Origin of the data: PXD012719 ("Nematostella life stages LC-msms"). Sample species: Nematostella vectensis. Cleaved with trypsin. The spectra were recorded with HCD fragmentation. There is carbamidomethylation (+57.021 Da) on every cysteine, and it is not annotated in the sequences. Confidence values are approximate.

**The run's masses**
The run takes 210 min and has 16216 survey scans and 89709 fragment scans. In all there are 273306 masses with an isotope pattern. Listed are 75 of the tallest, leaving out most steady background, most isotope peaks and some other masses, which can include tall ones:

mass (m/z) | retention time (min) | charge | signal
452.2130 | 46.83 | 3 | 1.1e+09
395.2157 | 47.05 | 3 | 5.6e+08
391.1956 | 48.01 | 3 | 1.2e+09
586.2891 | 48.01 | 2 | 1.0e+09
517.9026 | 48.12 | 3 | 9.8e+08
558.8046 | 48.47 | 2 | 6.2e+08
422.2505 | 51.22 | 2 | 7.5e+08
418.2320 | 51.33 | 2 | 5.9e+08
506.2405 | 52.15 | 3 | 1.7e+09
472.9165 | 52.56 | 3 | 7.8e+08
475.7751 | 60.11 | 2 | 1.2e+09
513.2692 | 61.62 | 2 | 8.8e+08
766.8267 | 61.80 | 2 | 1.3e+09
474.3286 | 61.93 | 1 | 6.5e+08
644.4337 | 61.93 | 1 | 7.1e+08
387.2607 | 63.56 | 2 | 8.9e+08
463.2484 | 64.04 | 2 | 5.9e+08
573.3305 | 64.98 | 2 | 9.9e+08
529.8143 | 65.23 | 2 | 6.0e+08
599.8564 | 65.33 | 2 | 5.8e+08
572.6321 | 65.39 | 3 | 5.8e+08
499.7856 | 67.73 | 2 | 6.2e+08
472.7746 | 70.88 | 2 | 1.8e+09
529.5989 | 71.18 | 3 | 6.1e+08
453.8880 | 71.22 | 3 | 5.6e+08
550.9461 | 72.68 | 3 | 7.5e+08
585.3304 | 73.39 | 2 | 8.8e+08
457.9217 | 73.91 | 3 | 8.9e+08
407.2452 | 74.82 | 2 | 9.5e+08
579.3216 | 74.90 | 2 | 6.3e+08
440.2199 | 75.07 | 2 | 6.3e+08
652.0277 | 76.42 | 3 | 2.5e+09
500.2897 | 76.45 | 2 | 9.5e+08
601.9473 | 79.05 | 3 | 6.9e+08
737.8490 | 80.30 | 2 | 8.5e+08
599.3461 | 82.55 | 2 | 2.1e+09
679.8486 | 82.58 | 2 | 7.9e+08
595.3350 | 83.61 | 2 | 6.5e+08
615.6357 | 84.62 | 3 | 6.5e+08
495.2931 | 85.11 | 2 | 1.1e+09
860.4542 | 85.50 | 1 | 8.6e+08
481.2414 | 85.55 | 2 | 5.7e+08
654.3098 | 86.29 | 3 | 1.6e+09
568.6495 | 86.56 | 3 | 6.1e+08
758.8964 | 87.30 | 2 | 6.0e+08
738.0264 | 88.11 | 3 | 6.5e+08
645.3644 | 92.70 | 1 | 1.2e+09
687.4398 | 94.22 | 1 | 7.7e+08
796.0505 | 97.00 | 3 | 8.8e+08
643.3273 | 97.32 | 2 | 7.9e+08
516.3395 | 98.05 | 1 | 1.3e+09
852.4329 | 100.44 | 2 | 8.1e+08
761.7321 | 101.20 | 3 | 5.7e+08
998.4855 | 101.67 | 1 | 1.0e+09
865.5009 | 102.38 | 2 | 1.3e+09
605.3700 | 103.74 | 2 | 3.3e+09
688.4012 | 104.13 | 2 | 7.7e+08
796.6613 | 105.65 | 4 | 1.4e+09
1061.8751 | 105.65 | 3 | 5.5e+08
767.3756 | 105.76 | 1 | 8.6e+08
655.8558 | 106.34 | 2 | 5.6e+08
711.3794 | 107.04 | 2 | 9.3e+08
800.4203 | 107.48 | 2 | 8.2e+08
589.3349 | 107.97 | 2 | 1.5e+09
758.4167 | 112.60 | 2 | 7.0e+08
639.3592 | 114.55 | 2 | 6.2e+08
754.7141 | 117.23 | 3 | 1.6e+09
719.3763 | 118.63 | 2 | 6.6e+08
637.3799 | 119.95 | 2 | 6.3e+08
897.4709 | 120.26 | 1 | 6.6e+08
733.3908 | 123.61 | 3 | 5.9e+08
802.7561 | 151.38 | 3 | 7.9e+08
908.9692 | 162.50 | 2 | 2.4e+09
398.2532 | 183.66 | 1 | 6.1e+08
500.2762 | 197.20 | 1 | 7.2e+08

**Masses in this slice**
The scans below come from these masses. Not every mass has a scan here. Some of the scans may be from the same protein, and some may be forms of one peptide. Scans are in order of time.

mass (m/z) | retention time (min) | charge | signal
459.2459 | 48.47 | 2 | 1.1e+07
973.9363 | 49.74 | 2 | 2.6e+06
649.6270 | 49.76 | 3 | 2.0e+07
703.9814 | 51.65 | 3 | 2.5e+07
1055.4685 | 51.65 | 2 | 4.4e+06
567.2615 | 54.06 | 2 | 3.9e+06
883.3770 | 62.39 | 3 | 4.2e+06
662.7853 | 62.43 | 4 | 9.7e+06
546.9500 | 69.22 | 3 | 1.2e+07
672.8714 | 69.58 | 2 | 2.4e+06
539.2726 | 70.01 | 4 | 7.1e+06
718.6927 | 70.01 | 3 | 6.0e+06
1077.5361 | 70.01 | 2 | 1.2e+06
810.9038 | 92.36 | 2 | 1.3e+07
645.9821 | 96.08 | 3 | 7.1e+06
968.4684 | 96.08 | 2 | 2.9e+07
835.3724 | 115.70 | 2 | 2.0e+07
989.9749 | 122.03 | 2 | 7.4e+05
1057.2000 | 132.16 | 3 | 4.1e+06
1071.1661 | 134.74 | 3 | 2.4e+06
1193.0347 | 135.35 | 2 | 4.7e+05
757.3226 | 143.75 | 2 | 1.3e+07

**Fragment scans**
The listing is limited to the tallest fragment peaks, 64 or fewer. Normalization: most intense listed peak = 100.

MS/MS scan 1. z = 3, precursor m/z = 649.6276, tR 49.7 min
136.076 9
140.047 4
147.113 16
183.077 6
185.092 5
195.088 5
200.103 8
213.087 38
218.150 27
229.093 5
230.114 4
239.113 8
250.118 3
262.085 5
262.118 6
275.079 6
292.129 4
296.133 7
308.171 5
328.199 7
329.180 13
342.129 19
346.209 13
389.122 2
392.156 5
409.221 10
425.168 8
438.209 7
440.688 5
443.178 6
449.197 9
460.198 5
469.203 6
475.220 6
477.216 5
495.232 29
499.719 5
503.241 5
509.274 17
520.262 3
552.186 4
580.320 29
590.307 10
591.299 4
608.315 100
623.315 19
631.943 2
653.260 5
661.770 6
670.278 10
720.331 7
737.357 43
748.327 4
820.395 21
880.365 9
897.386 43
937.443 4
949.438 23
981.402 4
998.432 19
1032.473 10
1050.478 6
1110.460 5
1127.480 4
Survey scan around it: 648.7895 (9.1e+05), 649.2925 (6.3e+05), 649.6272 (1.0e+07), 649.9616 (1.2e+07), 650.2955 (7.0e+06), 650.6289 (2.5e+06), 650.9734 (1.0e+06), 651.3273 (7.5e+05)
Fragment ions:
m/z 147.113: y1
m/z 218.150: y2
m/z 346.209: y3
m/z 509.274: y4
m/z 623.315: y5
m/z 737.357: y6
m/z 897.386: y7
m/z 449.197: y7++
m/z 998.432: y8
m/z 499.719: y8++
m/z 1127.480: y9
m/z 670.278: y11++
m/z 200.103: b2
m/z 438.209: b4
m/z 495.232: b5
m/z 608.315: b6
m/z 820.395: b8
m/z 949.438: b9
m/z 475.220: b9++
m/z 1050.478: b10
m/z 328.199: y3-H2O
m/z 329.180: y3-NH3
m/z 720.331: y6-NH3
m/z 880.365: y7-NH3
m/z 440.688: y7-NH3++
m/z 981.402: y8-NH3
m/z 1110.460: y9-NH3
m/z 661.770: y11-NH3++
m/z 183.077: b2-NH3
m/z 477.216: b5-H2O
m/z 239.113: b5-H2O++
m/z 590.307: b6-H2O
m/z 1032.473: b10-H2O
m/z 580.320: a6
m/z 185.092: internal PD-CO
m/z 195.088: internal HG
m/z 213.087: internal PD
m/z 229.093: internal NN
m/z 230.114: internal QT
m/z 262.085: internal TC
m/z 275.079: internal CN
m/z 292.129: internal YQ
m/z 296.133: internal THG
m/z 308.171: internal HGI
m/z 342.129: internal PDE
m/z 389.122: internal CNN
m/z 392.156: internal NNY
m/z 409.221: internal THGI
m/z 443.178: internal PDET
m/z 552.186: internal CNNY
m/z 136.076: immonium Y
Best candidate: AQTHGIPDETCNNYQAK, probability 99%
Source protein: cathepsin X (NEMVEDRAFT_v1g117697, A7SGN5)

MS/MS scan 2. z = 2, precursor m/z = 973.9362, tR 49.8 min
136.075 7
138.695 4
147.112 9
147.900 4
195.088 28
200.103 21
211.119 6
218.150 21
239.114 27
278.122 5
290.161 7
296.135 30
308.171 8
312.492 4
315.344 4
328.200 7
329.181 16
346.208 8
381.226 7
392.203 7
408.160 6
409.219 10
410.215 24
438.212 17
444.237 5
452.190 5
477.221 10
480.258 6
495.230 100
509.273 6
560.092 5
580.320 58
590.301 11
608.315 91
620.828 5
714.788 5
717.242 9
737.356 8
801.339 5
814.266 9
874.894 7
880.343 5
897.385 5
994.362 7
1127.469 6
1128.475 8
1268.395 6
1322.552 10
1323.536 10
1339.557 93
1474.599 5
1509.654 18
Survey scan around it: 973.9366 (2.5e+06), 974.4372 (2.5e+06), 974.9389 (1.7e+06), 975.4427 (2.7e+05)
Same neutral mass as scan 1, at another charge and at about the same time. Shared peaks include scan 1's b6, y1, y2, y3, y4, y6, y7 and y9.
Fragment ions:
m/z 147.112: y1
m/z 218.150: y2
m/z 346.208: y3
m/z 509.273: y4
m/z 737.356: y6
m/z 897.385: y7
m/z 1127.469: y9
m/z 1339.557: y11
m/z 1509.654: y13
m/z 200.103: b2
m/z 438.212: b4
m/z 495.230: b5
m/z 608.315: b6
m/z 801.339: b14++
m/z 328.200: y3-H2O
m/z 329.181: y3-NH3
m/z 1322.552: y11-NH3
m/z 477.221: b5-H2O
m/z 590.301: b6-H2O
m/z 410.215: a4
m/z 580.320: a6
m/z 195.088: internal HG
m/z 211.119: internal TH-CO
m/z 239.114: internal TH
m/z 278.122: internal THG-H2O
m/z 296.135: internal THG
m/z 308.171: internal HGI
m/z 409.219: internal THGI
m/z 136.075: immonium Y
m/z 1128.475: y9 13C
Best candidate: AQTHGIPDETCNNYQAK, probability 99%
Source protein: cathepsin X (NEMVEDRAFT_v1g117697, A7SGN5)

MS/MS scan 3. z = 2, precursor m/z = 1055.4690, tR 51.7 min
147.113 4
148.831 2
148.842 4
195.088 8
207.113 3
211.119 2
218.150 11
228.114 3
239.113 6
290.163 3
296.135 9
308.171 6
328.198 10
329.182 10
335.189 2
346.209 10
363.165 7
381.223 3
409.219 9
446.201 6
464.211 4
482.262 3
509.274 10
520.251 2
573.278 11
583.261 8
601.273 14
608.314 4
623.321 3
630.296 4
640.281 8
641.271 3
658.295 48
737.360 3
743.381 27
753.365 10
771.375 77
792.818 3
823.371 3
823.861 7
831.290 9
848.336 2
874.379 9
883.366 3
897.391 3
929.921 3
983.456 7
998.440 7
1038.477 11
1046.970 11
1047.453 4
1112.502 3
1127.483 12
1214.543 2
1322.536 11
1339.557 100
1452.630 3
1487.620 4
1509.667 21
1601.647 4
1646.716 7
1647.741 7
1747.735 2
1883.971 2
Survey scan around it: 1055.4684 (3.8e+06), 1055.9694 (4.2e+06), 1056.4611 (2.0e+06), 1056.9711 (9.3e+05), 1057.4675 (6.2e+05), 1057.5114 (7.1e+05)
Relative to scan 1, the neutral mass is about 163.06 Da heavier. Recurring here: scan 1's y2, y3, y4, y5, y6, y7, y8 and y9. Moved by the same mass: scan 1's b2 to 363.165 (b3 here), b4 to 601.273 (b5 here), b5 to 658.295 (b6 here), b6 to 771.375 (b7 here), b8 to 983.456 (b9 here).
Fragment ions:
m/z 147.113: y1
m/z 218.150: y2
m/z 346.209: y3
m/z 509.274: y4
m/z 623.321: y5
m/z 737.360: y6
m/z 897.391: y7
m/z 998.440: y8
m/z 1127.483: y9
m/z 1339.557: y11
m/z 1452.630: y12
m/z 1509.667: y13
m/z 1646.716: y14
m/z 823.861: y14++
m/z 874.379: y15++
m/z 363.165: b3
m/z 464.211: b4
m/z 601.273: b5
m/z 658.295: b6
m/z 771.375: b7
m/z 983.456: b9
m/z 1112.502: b10
m/z 1487.620: b13
m/z 1601.647: b14
m/z 328.198: y3-H2O
m/z 329.182: y3-NH3
m/z 1322.536: y11-NH3
m/z 929.921: y16-NH3++
m/z 446.201: b4-H2O
m/z 583.261: b5-H2O
m/z 640.281: b6-H2O
m/z 641.271: b6-NH3
m/z 753.365: b7-H2O
m/z 792.818: b14-NH3++
m/z 1747.735: b15-NH3
m/z 207.113: a2
m/z 573.278: a5
m/z 630.296: a6
m/z 743.381: a7
m/z 1046.970: p-NH3++
m/z 195.088: internal HG
m/z 211.119: internal TH-CO
m/z 239.113: internal TH
m/z 296.135: internal THG
m/z 308.171: internal HGI
m/z 409.219: internal THGI
Best candidate: YAQTHGIPDETCNNYQAK, probability 99%
Source protein: cathepsin X (NEMVEDRAFT_v1g117697, A7SGN5)

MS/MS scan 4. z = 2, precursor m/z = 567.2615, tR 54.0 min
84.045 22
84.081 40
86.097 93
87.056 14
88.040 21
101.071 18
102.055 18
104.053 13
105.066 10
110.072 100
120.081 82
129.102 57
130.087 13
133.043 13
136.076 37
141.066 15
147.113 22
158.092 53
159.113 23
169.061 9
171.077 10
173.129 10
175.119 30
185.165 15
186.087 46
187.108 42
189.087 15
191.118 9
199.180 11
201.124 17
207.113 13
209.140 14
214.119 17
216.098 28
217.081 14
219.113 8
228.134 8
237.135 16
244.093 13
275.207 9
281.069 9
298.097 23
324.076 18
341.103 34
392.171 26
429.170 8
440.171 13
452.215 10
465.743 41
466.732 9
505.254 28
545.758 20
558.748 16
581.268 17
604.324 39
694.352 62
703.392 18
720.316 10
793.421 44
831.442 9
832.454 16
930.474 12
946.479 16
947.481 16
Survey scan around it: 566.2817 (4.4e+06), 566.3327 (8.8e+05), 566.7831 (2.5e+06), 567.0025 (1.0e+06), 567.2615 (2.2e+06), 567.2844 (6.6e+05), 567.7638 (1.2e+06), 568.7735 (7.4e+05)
Fragment ions:
m/z 175.119: y1
m/z 581.268: y4
m/z 694.352: y5
m/z 793.421: y6
m/z 930.474: y7
m/z 465.743: y7++
m/z 341.103: b2
m/z 440.171: b3
m/z 158.092: y1-NH3
m/z 558.748: p-NH3++
m/z 84.045: immonium E-H2O
m/z 86.097: immonium L/I
m/z 87.056: immonium N
m/z 102.055: immonium E
m/z 110.072: immonium H
m/z 133.043: immonium C(cam)
m/z 136.076: immonium Y
Best candidate: [Carbamyl]-CHVIENYR, probability 90%
Source protein: cathepsin X (NEMVEDRAFT_v1g117697, A7SGN5)

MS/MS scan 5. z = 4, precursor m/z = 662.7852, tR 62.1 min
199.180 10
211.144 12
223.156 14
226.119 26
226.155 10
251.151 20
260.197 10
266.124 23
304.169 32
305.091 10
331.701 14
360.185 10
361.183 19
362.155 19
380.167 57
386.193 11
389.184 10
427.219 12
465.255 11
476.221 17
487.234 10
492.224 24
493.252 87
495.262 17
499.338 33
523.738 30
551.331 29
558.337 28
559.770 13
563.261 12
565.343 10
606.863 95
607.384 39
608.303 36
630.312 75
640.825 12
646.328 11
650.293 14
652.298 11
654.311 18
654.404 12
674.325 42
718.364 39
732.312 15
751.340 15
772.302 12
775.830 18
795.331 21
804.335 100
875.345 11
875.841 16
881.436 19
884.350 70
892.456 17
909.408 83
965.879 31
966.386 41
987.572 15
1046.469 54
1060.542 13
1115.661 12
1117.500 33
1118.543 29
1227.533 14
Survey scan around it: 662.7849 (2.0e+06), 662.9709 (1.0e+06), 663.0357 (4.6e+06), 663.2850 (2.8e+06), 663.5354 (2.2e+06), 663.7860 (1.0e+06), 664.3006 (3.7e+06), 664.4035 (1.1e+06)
Fragment ions:
m/z 361.183: y3
m/z 492.224: y4
m/z 563.261: y5
m/z 650.293: y6
m/z 751.340: y7
m/z 909.408: y9
m/z 1046.469: y10
m/z 523.738: y10++
m/z 1117.500: y11
m/z 652.298: y12++
m/z 732.312: y13++
m/z 775.830: y14++
m/z 804.335: y15++
m/z 884.350: y16++
m/z 965.879: y17++
m/z 380.167: b3
m/z 493.252: b4
m/z 718.364: b6
m/z 795.331: y15-H2O++
m/z 875.345: y16-H2O++
m/z 875.841: y16-NH3++
m/z 362.155: b3-H2O
m/z 476.221: b4-NH3
m/z 465.255: a4
m/z 211.144: internal IP
m/z 223.156: internal HI-CO
m/z 226.119: internal PQ
m/z 251.151: internal HI
m/z 266.124: internal QH
m/z 305.091: internal CGS
m/z 389.184: internal PQY
m/z 966.386: y17++ 13C
Best candidate: NQHIPQYCGSCWAHGTTSAMADR, probability 99%
Source protein: cathepsin X (NEMVEDRAFT_v1g117697, A7SGN5)

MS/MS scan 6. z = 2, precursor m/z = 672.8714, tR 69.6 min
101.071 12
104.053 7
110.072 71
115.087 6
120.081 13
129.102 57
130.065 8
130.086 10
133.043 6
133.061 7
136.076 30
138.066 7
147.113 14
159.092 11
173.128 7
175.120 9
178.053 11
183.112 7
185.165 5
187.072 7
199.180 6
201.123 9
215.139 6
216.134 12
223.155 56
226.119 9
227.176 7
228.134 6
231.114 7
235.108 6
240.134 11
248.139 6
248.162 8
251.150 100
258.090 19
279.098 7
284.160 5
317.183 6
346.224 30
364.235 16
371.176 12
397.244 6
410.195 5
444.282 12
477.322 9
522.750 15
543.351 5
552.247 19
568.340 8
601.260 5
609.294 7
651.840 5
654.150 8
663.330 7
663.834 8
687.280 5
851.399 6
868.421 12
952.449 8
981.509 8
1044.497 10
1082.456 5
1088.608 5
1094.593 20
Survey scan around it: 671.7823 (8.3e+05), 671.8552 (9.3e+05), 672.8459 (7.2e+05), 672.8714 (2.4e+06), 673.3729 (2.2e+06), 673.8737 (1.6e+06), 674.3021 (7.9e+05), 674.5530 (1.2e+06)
Fragment ions:
m/z 552.247: y4
m/z 868.421: y7
m/z 981.509: y8
m/z 1094.593: y9
m/z 251.150: b2
m/z 364.235: b3
m/z 477.322: b4
m/z 397.244: b7++
m/z 851.399: y7-NH3
m/z 346.224: b3-H2O
m/z 223.155: a2
m/z 199.180: internal LL-CO
m/z 215.139: internal LT
m/z 216.134: internal SK
m/z 227.176: internal LL
m/z 258.090: internal PC
m/z 317.183: internal TSK
m/z 371.176: internal PCI
m/z 110.072: immonium H
m/z 133.043: immonium C(cam)
m/z 136.076: immonium Y
Best candidate: HLLLTSKPCIY, probability 50%
Source protein: Obg-like ATPase 1 (NEMVEDRAFT_v1g164749, A7S018), if the peptide is right

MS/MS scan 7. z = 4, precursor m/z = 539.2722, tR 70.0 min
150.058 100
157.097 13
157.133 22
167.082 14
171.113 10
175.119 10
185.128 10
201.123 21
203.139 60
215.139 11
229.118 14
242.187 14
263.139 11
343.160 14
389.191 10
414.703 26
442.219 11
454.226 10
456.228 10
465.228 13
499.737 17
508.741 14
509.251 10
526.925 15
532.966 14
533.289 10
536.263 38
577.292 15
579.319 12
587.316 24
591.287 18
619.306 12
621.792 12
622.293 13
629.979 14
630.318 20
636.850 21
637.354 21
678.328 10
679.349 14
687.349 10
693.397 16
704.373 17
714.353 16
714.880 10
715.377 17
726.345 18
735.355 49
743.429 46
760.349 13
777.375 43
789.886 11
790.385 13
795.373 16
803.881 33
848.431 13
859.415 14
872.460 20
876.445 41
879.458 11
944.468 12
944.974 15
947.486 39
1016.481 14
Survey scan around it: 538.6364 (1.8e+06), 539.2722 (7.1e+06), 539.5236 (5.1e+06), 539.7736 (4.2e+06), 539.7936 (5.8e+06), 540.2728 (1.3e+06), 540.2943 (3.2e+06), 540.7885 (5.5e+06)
Fragment ions:
m/z 150.058: y1
m/z 157.097: b2
m/z 577.292: b5
m/z 714.353: b6
m/z 414.703: b7++
m/z 465.228: b8++
m/z 1016.481: b9
m/z 508.741: b9++
m/z 621.792: b11++
m/z 678.328: b12++
m/z 735.355: b13++
m/z 803.881: b14++
m/z 536.263: b14+++
m/z 456.228: b8-H2O++
m/z 499.737: b9-H2O++
m/z 726.345: b13-H2O++
m/z 795.373: b14-NH3++
m/z 944.468: b17-H2O++
m/z 944.974: b17-NH3++
m/z 454.226: internal PEIN
m/z 509.251: internal KEHN
m/z 591.287: internal PEINH
m/z 704.373: internal PEINHI
m/z 622.293: b11++ 13C
Best candidate: GVYKEHNTSPEINHIVSVM, probability 99%
Source protein: cathepsin X (NEMVEDRAFT_v1g117697, A7SGN5)

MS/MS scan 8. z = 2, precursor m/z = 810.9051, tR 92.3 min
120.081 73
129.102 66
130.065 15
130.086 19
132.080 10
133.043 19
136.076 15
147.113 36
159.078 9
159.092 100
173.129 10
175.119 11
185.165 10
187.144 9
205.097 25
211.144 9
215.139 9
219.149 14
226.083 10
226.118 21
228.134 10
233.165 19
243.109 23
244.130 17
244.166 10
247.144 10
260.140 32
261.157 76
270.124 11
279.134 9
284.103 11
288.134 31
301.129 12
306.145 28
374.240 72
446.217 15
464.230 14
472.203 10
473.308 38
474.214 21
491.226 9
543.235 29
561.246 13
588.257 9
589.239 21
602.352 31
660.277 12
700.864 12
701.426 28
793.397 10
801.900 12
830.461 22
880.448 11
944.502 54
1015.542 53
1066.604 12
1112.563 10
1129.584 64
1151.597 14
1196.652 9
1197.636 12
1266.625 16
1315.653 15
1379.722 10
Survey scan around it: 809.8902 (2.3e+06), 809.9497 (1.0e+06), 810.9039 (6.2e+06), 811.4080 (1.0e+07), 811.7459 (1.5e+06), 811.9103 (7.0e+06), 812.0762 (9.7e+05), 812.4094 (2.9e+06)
Fragment ions:
m/z 147.113: y1
m/z 261.157: y2
m/z 374.240: y3
m/z 473.308: y4
m/z 602.352: y5
m/z 830.461: y7
m/z 944.502: y8
m/z 1015.542: y9
m/z 1129.584: y10
m/z 1315.653: y11
m/z 205.097: b2
m/z 306.145: b3
m/z 129.102: y1-H2O
m/z 130.086: y1-NH3
m/z 244.130: y2-NH3
m/z 1112.563: y10-NH3
m/z 288.134: b3-H2O
m/z 474.214: b4-H2O
m/z 588.257: b5-H2O
m/z 589.239: b5-NH3
m/z 660.277: b6-NH3
m/z 801.900: p-H2O++
m/z 159.078: internal GT
m/z 228.134: internal LN
m/z 301.129: internal WN
m/z 472.203: internal NEVE
m/z 120.081: immonium F
m/z 159.092: immonium W
Best candidate: FGTWNANEVEVLNK, probability 99%
Source protein: Obg-like ATPase 1 (NEMVEDRAFT_v1g164749, A7S018)

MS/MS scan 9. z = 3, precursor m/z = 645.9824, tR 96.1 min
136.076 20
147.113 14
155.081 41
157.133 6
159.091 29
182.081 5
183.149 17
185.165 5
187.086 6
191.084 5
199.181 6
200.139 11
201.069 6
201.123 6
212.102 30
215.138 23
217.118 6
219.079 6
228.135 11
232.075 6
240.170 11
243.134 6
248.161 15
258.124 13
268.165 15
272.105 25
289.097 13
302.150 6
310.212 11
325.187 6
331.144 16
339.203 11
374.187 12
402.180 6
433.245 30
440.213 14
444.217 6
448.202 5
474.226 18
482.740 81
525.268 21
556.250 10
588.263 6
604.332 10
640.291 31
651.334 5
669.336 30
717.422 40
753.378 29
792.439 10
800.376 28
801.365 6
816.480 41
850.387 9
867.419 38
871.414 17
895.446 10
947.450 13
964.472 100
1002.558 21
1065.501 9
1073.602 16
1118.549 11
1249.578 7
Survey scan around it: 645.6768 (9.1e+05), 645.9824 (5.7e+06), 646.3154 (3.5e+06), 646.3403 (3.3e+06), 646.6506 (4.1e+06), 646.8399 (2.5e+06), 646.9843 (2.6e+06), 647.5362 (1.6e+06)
Fragment ions:
m/z 147.113: y1
m/z 248.161: y2
m/z 525.268: y4
m/z 640.291: y5
m/z 753.378: y6
m/z 867.419: y7
m/z 964.472: y8
m/z 482.740: y8++
m/z 155.081: b2
m/z 268.165: b3
m/z 339.203: b4
m/z 556.250: b6
m/z 669.336: b7
m/z 800.376: b8
m/z 871.414: b9
m/z 850.387: y7-NH3
m/z 947.450: y8-NH3
m/z 474.226: y8-NH3++
m/z 1118.549: y10-H2O
m/z 1249.578: y11-H2O
m/z 651.334: b7-H2O
m/z 240.170: a3
m/z 200.139: internal NL-CO
m/z 212.102: internal PN
m/z 228.135: internal NL
m/z 232.075: internal AC
m/z 289.097: internal ACG
m/z 302.150: internal GIM
m/z 325.187: internal PNL
m/z 331.144: internal CGI
m/z 402.180: internal IACG
m/z 440.213: internal PNLD
m/z 136.076: immonium Y
Best candidate: GPIACGIMATPNLDNYTK, probability 99%
Source protein: cathepsin X (NEMVEDRAFT_v1g117697, A7SGN5)
Likely interfering peptide: MSAWVIQDTLK, charge 2, m/z 646.34; its peaks: b2 219.079, y5 604.332, y7 816.480, y8 1002.558, y9 1073.602

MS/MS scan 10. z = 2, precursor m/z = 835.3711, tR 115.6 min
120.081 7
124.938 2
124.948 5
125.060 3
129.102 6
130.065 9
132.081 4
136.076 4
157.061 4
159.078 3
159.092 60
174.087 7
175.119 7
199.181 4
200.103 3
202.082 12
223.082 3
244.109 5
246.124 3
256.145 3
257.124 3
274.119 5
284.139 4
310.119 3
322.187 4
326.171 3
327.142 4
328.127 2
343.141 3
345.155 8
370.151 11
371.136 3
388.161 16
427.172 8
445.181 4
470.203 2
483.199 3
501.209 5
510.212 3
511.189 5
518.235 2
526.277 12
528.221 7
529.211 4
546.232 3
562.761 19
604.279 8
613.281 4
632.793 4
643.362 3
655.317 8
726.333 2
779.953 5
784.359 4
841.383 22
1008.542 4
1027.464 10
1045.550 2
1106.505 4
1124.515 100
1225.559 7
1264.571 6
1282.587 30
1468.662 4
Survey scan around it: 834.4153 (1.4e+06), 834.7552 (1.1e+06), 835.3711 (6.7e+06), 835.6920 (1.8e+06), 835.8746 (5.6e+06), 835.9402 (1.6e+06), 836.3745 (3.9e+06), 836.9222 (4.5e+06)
Fragment ions:
m/z 175.119: y1
m/z 322.187: y2
m/z 526.277: y4
m/z 655.317: y5
m/z 784.359: y6
m/z 841.383: y7
m/z 1027.464: y8
m/z 1124.515: y9
m/z 562.761: y9++
m/z 1225.559: y10
m/z 613.281: y10++
m/z 1282.587: y11
m/z 1468.662: y12
m/z 202.082: b2
m/z 388.161: b3
m/z 445.181: b4
m/z 546.232: b5
m/z 1106.505: y9-H2O
m/z 604.279: y10-H2O++
m/z 1264.571: y11-H2O
m/z 632.793: y11-H2O++
m/z 726.333: y12-NH3++
m/z 370.151: b3-H2O
m/z 371.136: b3-NH3
m/z 427.172: b4-H2O
m/z 528.221: b5-H2O
m/z 529.211: b5-NH3
m/z 174.087: a2
m/z 518.235: a5
m/z 159.078: internal GT
m/z 244.109: internal WG
m/z 246.124: internal SW-CO
m/z 256.145: internal PW-CO
m/z 274.119: internal SW
m/z 284.139: internal PW
m/z 327.142: internal WGT-H2O
m/z 345.155: internal WGT
m/z 470.203: internal PWGE
m/z 120.081: immonium F
m/z 159.092: immonium W
Best candidate: NSWGTPWGEEGFFR, probability 99%
Source protein: cathepsin X (NEMVEDRAFT_v1g117697, A7SGN5)

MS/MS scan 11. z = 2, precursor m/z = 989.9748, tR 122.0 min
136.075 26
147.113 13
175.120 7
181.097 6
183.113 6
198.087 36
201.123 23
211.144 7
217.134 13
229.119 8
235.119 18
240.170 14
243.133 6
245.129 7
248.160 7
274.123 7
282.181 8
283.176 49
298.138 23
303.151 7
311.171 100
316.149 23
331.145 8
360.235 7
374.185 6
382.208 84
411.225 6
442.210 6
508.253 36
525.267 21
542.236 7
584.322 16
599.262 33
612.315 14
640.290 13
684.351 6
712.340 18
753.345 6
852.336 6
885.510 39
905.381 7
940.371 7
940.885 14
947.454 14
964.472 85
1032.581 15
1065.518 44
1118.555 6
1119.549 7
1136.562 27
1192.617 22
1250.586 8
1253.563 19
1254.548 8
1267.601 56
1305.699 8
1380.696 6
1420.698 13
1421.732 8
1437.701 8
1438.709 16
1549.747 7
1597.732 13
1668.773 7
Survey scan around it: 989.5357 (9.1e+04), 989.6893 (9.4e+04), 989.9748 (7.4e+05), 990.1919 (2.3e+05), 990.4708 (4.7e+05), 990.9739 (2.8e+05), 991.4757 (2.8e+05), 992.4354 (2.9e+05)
Against scan 9, the neutral mass is about 43.01 Da heavier. Shared peaks include scan 9's y1, y2, y4, y5 and y8. Shifted by that mass: scan 9's b2 to 198.087, b3 to 311.171, b4 to 382.208, b6 to 599.262, b7 to 712.340.
Fragment ions:
m/z 147.113: y1
m/z 248.160: y2
m/z 411.225: y3
m/z 525.267: y4
m/z 640.290: y5
m/z 964.472: y8
m/z 1065.518: y9
m/z 1136.562: y10
m/z 1267.601: y11
m/z 1380.696: y12
m/z 1437.701: y13
m/z 1597.732: y14
m/z 1668.773: y15
m/z 198.087: b2
m/z 311.171: b3
m/z 382.208: b4
m/z 542.236: b5
m/z 599.262: b6
m/z 712.340: b7
m/z 947.454: y8-NH3
m/z 1118.555: y10-H2O
m/z 1250.586: y11-NH3
m/z 283.176: a3
m/z 684.351: a7
m/z 201.123: internal LD-CO
m/z 211.144: internal PI
m/z 229.119: internal LD
m/z 282.181: internal PIA
m/z 331.145: internal CGI
m/z 442.210: internal PIAC
m/z 612.315: internal PIACGI
m/z 136.075: immonium Y
m/z 1119.549: y10-H2O 13C
Best candidate: [Carbamyl]-GPIACGIMATPNLDNYTK, probability 90%
Source protein: cathepsin X (NEMVEDRAFT_v1g117697, A7SGN5)

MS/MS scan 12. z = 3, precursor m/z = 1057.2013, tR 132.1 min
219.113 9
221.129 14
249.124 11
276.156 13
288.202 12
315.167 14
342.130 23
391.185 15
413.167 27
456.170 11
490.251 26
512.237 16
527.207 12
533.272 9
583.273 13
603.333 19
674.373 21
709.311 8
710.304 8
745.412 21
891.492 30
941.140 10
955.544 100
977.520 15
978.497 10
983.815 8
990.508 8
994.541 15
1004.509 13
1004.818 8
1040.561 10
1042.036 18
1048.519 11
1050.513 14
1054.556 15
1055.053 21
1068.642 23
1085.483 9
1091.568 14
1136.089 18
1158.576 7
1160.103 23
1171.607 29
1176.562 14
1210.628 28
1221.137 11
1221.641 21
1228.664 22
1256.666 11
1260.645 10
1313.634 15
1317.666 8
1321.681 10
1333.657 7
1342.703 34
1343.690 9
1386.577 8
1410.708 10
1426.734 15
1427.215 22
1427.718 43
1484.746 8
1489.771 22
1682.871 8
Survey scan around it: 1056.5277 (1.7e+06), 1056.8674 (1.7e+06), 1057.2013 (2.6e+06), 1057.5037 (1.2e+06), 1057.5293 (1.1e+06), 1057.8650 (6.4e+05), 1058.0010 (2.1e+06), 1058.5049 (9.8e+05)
Fragment ions:
m/z 288.202: y2
m/z 891.492: y15++
m/z 977.520: y17++
m/z 1042.036: y18++
m/z 1091.568: y19++
m/z 1160.103: y20++
m/z 1210.628: y21++
m/z 1317.666: y23++
m/z 1410.708: y25++
m/z 983.815: y26+++
m/z 219.113: b2
m/z 1085.483: b10
m/z 1386.577: b13
m/z 1050.513: p-H2O+++
Best candidate: AFEGEDVTHVEGDVNPVRDLEIISEELR as its M+2 isotope, probability 90%
Source protein: Obg-like ATPase 1 (NEMVEDRAFT_v1g164749, A7S018)

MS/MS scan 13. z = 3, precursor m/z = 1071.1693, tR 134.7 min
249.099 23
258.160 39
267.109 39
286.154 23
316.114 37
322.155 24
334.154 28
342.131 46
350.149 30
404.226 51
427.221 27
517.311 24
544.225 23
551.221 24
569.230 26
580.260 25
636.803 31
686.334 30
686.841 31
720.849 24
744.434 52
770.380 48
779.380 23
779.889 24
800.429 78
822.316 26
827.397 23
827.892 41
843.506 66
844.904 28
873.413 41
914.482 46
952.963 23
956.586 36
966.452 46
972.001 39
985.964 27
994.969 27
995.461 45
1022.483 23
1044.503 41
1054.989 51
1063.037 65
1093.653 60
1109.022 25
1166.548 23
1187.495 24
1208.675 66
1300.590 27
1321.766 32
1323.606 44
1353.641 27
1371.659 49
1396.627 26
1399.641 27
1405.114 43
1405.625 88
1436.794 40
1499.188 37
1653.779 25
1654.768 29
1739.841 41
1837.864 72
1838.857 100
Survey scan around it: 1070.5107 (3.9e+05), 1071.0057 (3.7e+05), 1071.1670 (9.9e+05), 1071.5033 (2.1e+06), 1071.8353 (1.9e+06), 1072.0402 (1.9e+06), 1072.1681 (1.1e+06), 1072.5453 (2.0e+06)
Fragment ions:
m/z 995.461: y8
m/z 267.109: b2
m/z 569.230: b5
m/z 580.260: b10++
m/z 636.803: b11++
m/z 1371.659: b12
m/z 686.334: b12++
m/z 779.380: b14++
m/z 844.904: b15++
m/z 873.413: b16++
m/z 966.452: b17++
m/z 994.969: b18++
m/z 1044.503: b19++
m/z 1109.022: b20++
m/z 1323.606: b24++
m/z 1405.114: b25++
m/z 249.099: b2-H2O
m/z 551.221: b5-H2O
m/z 1353.641: b12-H2O
m/z 720.849: b13-H2O++
m/z 770.380: b14-H2O++
m/z 985.964: b18-H2O++
m/z 1396.627: b25-NH3++
m/z 316.114: internal GEE
m/z 427.221: internal SPEI
m/z 686.841: b12++ 13C
m/z 1405.625: b25++ 13C
Best candidate: EHNTSPEINHIVSVMGWGVENGEEYWVV, probability 99%
Source protein: cathepsin X (NEMVEDRAFT_v1g117697, A7SGN5)

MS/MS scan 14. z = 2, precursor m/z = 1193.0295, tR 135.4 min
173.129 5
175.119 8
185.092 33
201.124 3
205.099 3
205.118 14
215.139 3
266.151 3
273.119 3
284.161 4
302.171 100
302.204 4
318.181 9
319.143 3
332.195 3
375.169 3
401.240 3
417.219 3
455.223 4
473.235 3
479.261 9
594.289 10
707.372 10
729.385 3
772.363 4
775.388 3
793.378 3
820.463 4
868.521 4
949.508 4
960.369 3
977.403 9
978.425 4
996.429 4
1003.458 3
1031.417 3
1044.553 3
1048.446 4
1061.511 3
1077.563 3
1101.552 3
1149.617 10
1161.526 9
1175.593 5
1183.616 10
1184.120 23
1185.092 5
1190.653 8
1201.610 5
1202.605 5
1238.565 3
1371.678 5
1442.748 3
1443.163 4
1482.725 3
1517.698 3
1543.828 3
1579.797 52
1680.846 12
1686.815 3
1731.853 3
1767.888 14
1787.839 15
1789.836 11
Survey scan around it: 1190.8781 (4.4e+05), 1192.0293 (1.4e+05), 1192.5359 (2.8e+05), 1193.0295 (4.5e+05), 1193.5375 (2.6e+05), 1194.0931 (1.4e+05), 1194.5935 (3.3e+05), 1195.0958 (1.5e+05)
Fragment ions:
m/z 205.118: y2
m/z 302.171: y3
m/z 401.240: y4
m/z 977.403: b9
m/z 1048.446: b10
m/z 1161.526: b11
m/z 284.161: y3-H2O
m/z 960.369: b9-NH3
m/z 1031.417: b10-NH3
m/z 273.119: a3
m/z 318.181: internal FAV
Best candidate: DGQGNDYNLAIEQDCAFAVPSV as its M+2 isotope, probability 85%
Source protein: cathepsin X (NEMVEDRAFT_v1g117697, A7SGN5)

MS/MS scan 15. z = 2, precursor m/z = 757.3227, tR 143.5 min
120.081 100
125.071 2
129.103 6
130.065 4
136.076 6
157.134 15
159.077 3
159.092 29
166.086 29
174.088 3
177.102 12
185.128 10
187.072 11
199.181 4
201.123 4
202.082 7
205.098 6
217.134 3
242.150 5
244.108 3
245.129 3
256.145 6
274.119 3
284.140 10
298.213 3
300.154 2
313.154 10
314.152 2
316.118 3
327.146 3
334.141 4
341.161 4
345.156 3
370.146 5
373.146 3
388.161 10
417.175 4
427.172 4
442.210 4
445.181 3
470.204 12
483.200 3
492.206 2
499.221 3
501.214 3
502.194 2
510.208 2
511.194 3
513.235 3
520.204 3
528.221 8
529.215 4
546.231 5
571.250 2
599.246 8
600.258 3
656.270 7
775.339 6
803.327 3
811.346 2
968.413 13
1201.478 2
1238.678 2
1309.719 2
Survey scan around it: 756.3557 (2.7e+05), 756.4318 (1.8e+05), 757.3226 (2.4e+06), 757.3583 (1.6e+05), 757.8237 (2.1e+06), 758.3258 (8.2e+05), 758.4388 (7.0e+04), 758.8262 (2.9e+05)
Relative to scan 10, the neutral mass is about 156.10 Da lighter. Recurring here: scan 10's b2, b3, b4 and b5. Moved by the same mass: that scan's y2 to 166.086 (y1 here), y5 to 499.221 (y4 here), y9 to 968.413 (y8 here).
Fragment ions:
m/z 166.086: y1
m/z 313.154: y2
m/z 499.221: y4
m/z 968.413: y8
m/z 202.082: b2
m/z 388.161: b3
m/z 445.181: b4
m/z 546.231: b5
m/z 1201.478: b11
m/z 370.146: b3-H2O
m/z 427.172: b4-H2O
m/z 528.221: b5-H2O
m/z 811.346: b7-H2O
m/z 174.088: a2
m/z 159.077: internal GT
m/z 177.102: internal GF-CO
m/z 187.072: internal GE
m/z 205.098: internal GF
m/z 244.108: internal WG
m/z 256.145: internal PW-CO
m/z 274.119: internal SW
m/z 284.140: internal PW
m/z 327.146: internal WGT-H2O
m/z 334.141: internal EGF
m/z 341.161: internal PWG
m/z 345.156: internal WGT
m/z 442.210: internal WGTP
m/z 470.204: internal PWGE
m/z 502.194: internal WGEE
m/z 599.246: internal PWGEE
m/z 656.270: internal PWGEEG
m/z 120.081: immonium F
m/z 159.092: immonium W
Best candidate: NSWGTPWGEEGFF, probability 99%
Source protein: cathepsin X (NEMVEDRAFT_v1g117697, A7SGN5)

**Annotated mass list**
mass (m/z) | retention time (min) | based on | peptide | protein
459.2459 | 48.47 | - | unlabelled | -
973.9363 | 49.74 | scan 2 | AQTHGIPDETCNNYQAK | cathepsin X (A7SGN5)
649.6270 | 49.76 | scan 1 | AQTHGIPDETCNNYQAK | cathepsin X (A7SGN5)
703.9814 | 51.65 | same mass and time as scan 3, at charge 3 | YAQTHGIPDETCNNYQAK | cathepsin X (A7SGN5)
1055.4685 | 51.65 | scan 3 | YAQTHGIPDETCNNYQAK | cathepsin X (A7SGN5)
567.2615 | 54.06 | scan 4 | [Carbamyl]-CHVIENYR | cathepsin X (A7SGN5)
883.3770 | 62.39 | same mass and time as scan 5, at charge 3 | NQHIPQYCGSCWAHGTTSAMADR | cathepsin X (A7SGN5)
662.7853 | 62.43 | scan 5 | NQHIPQYCGSCWAHGTTSAMADR | cathepsin X (A7SGN5)
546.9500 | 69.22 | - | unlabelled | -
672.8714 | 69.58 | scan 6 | HLLLTSKPCIY (uncertain) | Obg-like ATPase 1 (A7S018), if the peptide is right
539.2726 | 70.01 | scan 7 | GVYKEHNTSPEINHIVSVM | cathepsin X (A7SGN5)
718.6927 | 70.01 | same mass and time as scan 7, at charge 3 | GVYKEHNTSPEINHIVSVM | cathepsin X (A7SGN5)
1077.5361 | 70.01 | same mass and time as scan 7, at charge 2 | GVYKEHNTSPEINHIVSVM | cathepsin X (A7SGN5)
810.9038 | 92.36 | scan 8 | FGTWNANEVEVLNK | Obg-like ATPase 1 (A7S018)
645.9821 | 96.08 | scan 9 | GPIACGIMATPNLDNYTK | cathepsin X (A7SGN5)
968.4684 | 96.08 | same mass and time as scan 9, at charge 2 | GPIACGIMATPNLDNYTK | cathepsin X (A7SGN5)
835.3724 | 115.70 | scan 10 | NSWGTPWGEEGFFR | cathepsin X (A7SGN5)
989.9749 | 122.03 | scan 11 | [Carbamyl]-GPIACGIMATPNLDNYTK | cathepsin X (A7SGN5)
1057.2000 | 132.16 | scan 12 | AFEGEDVTHVEGDVNPVRDLEIISEELR as its M+2 isotope | Obg-like ATPase 1 (A7S018)
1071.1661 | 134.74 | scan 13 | EHNTSPEINHIVSVMGWGVENGEEYWVV | cathepsin X (A7SGN5)
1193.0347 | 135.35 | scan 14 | DGQGNDYNLAIEQDCAFAVPSV as its M+2 isotope | cathepsin X (A7SGN5)
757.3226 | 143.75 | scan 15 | NSWGTPWGEEGFF | cathepsin X (A7SGN5)

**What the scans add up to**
- Scans 1, 2, 3, 4, 5, 7, 9, 10, 11, 13, 14 and 15: 10 peptides of cathepsin X (NEMVEDRAFT_v1g117697, A7SGN5). These scans cover residues 31-53, 92-109, 128-135, 159-208, 210-223 and 231-252 of its 252 residues.
- Scans 8 and 12: 2 peptides of Obg-like ATPase 1 (NEMVEDRAFT_v1g164749, A7S018). These scans cover residues 119-146 and 195-208 of its 392 residues. Scan 6 may belong here too.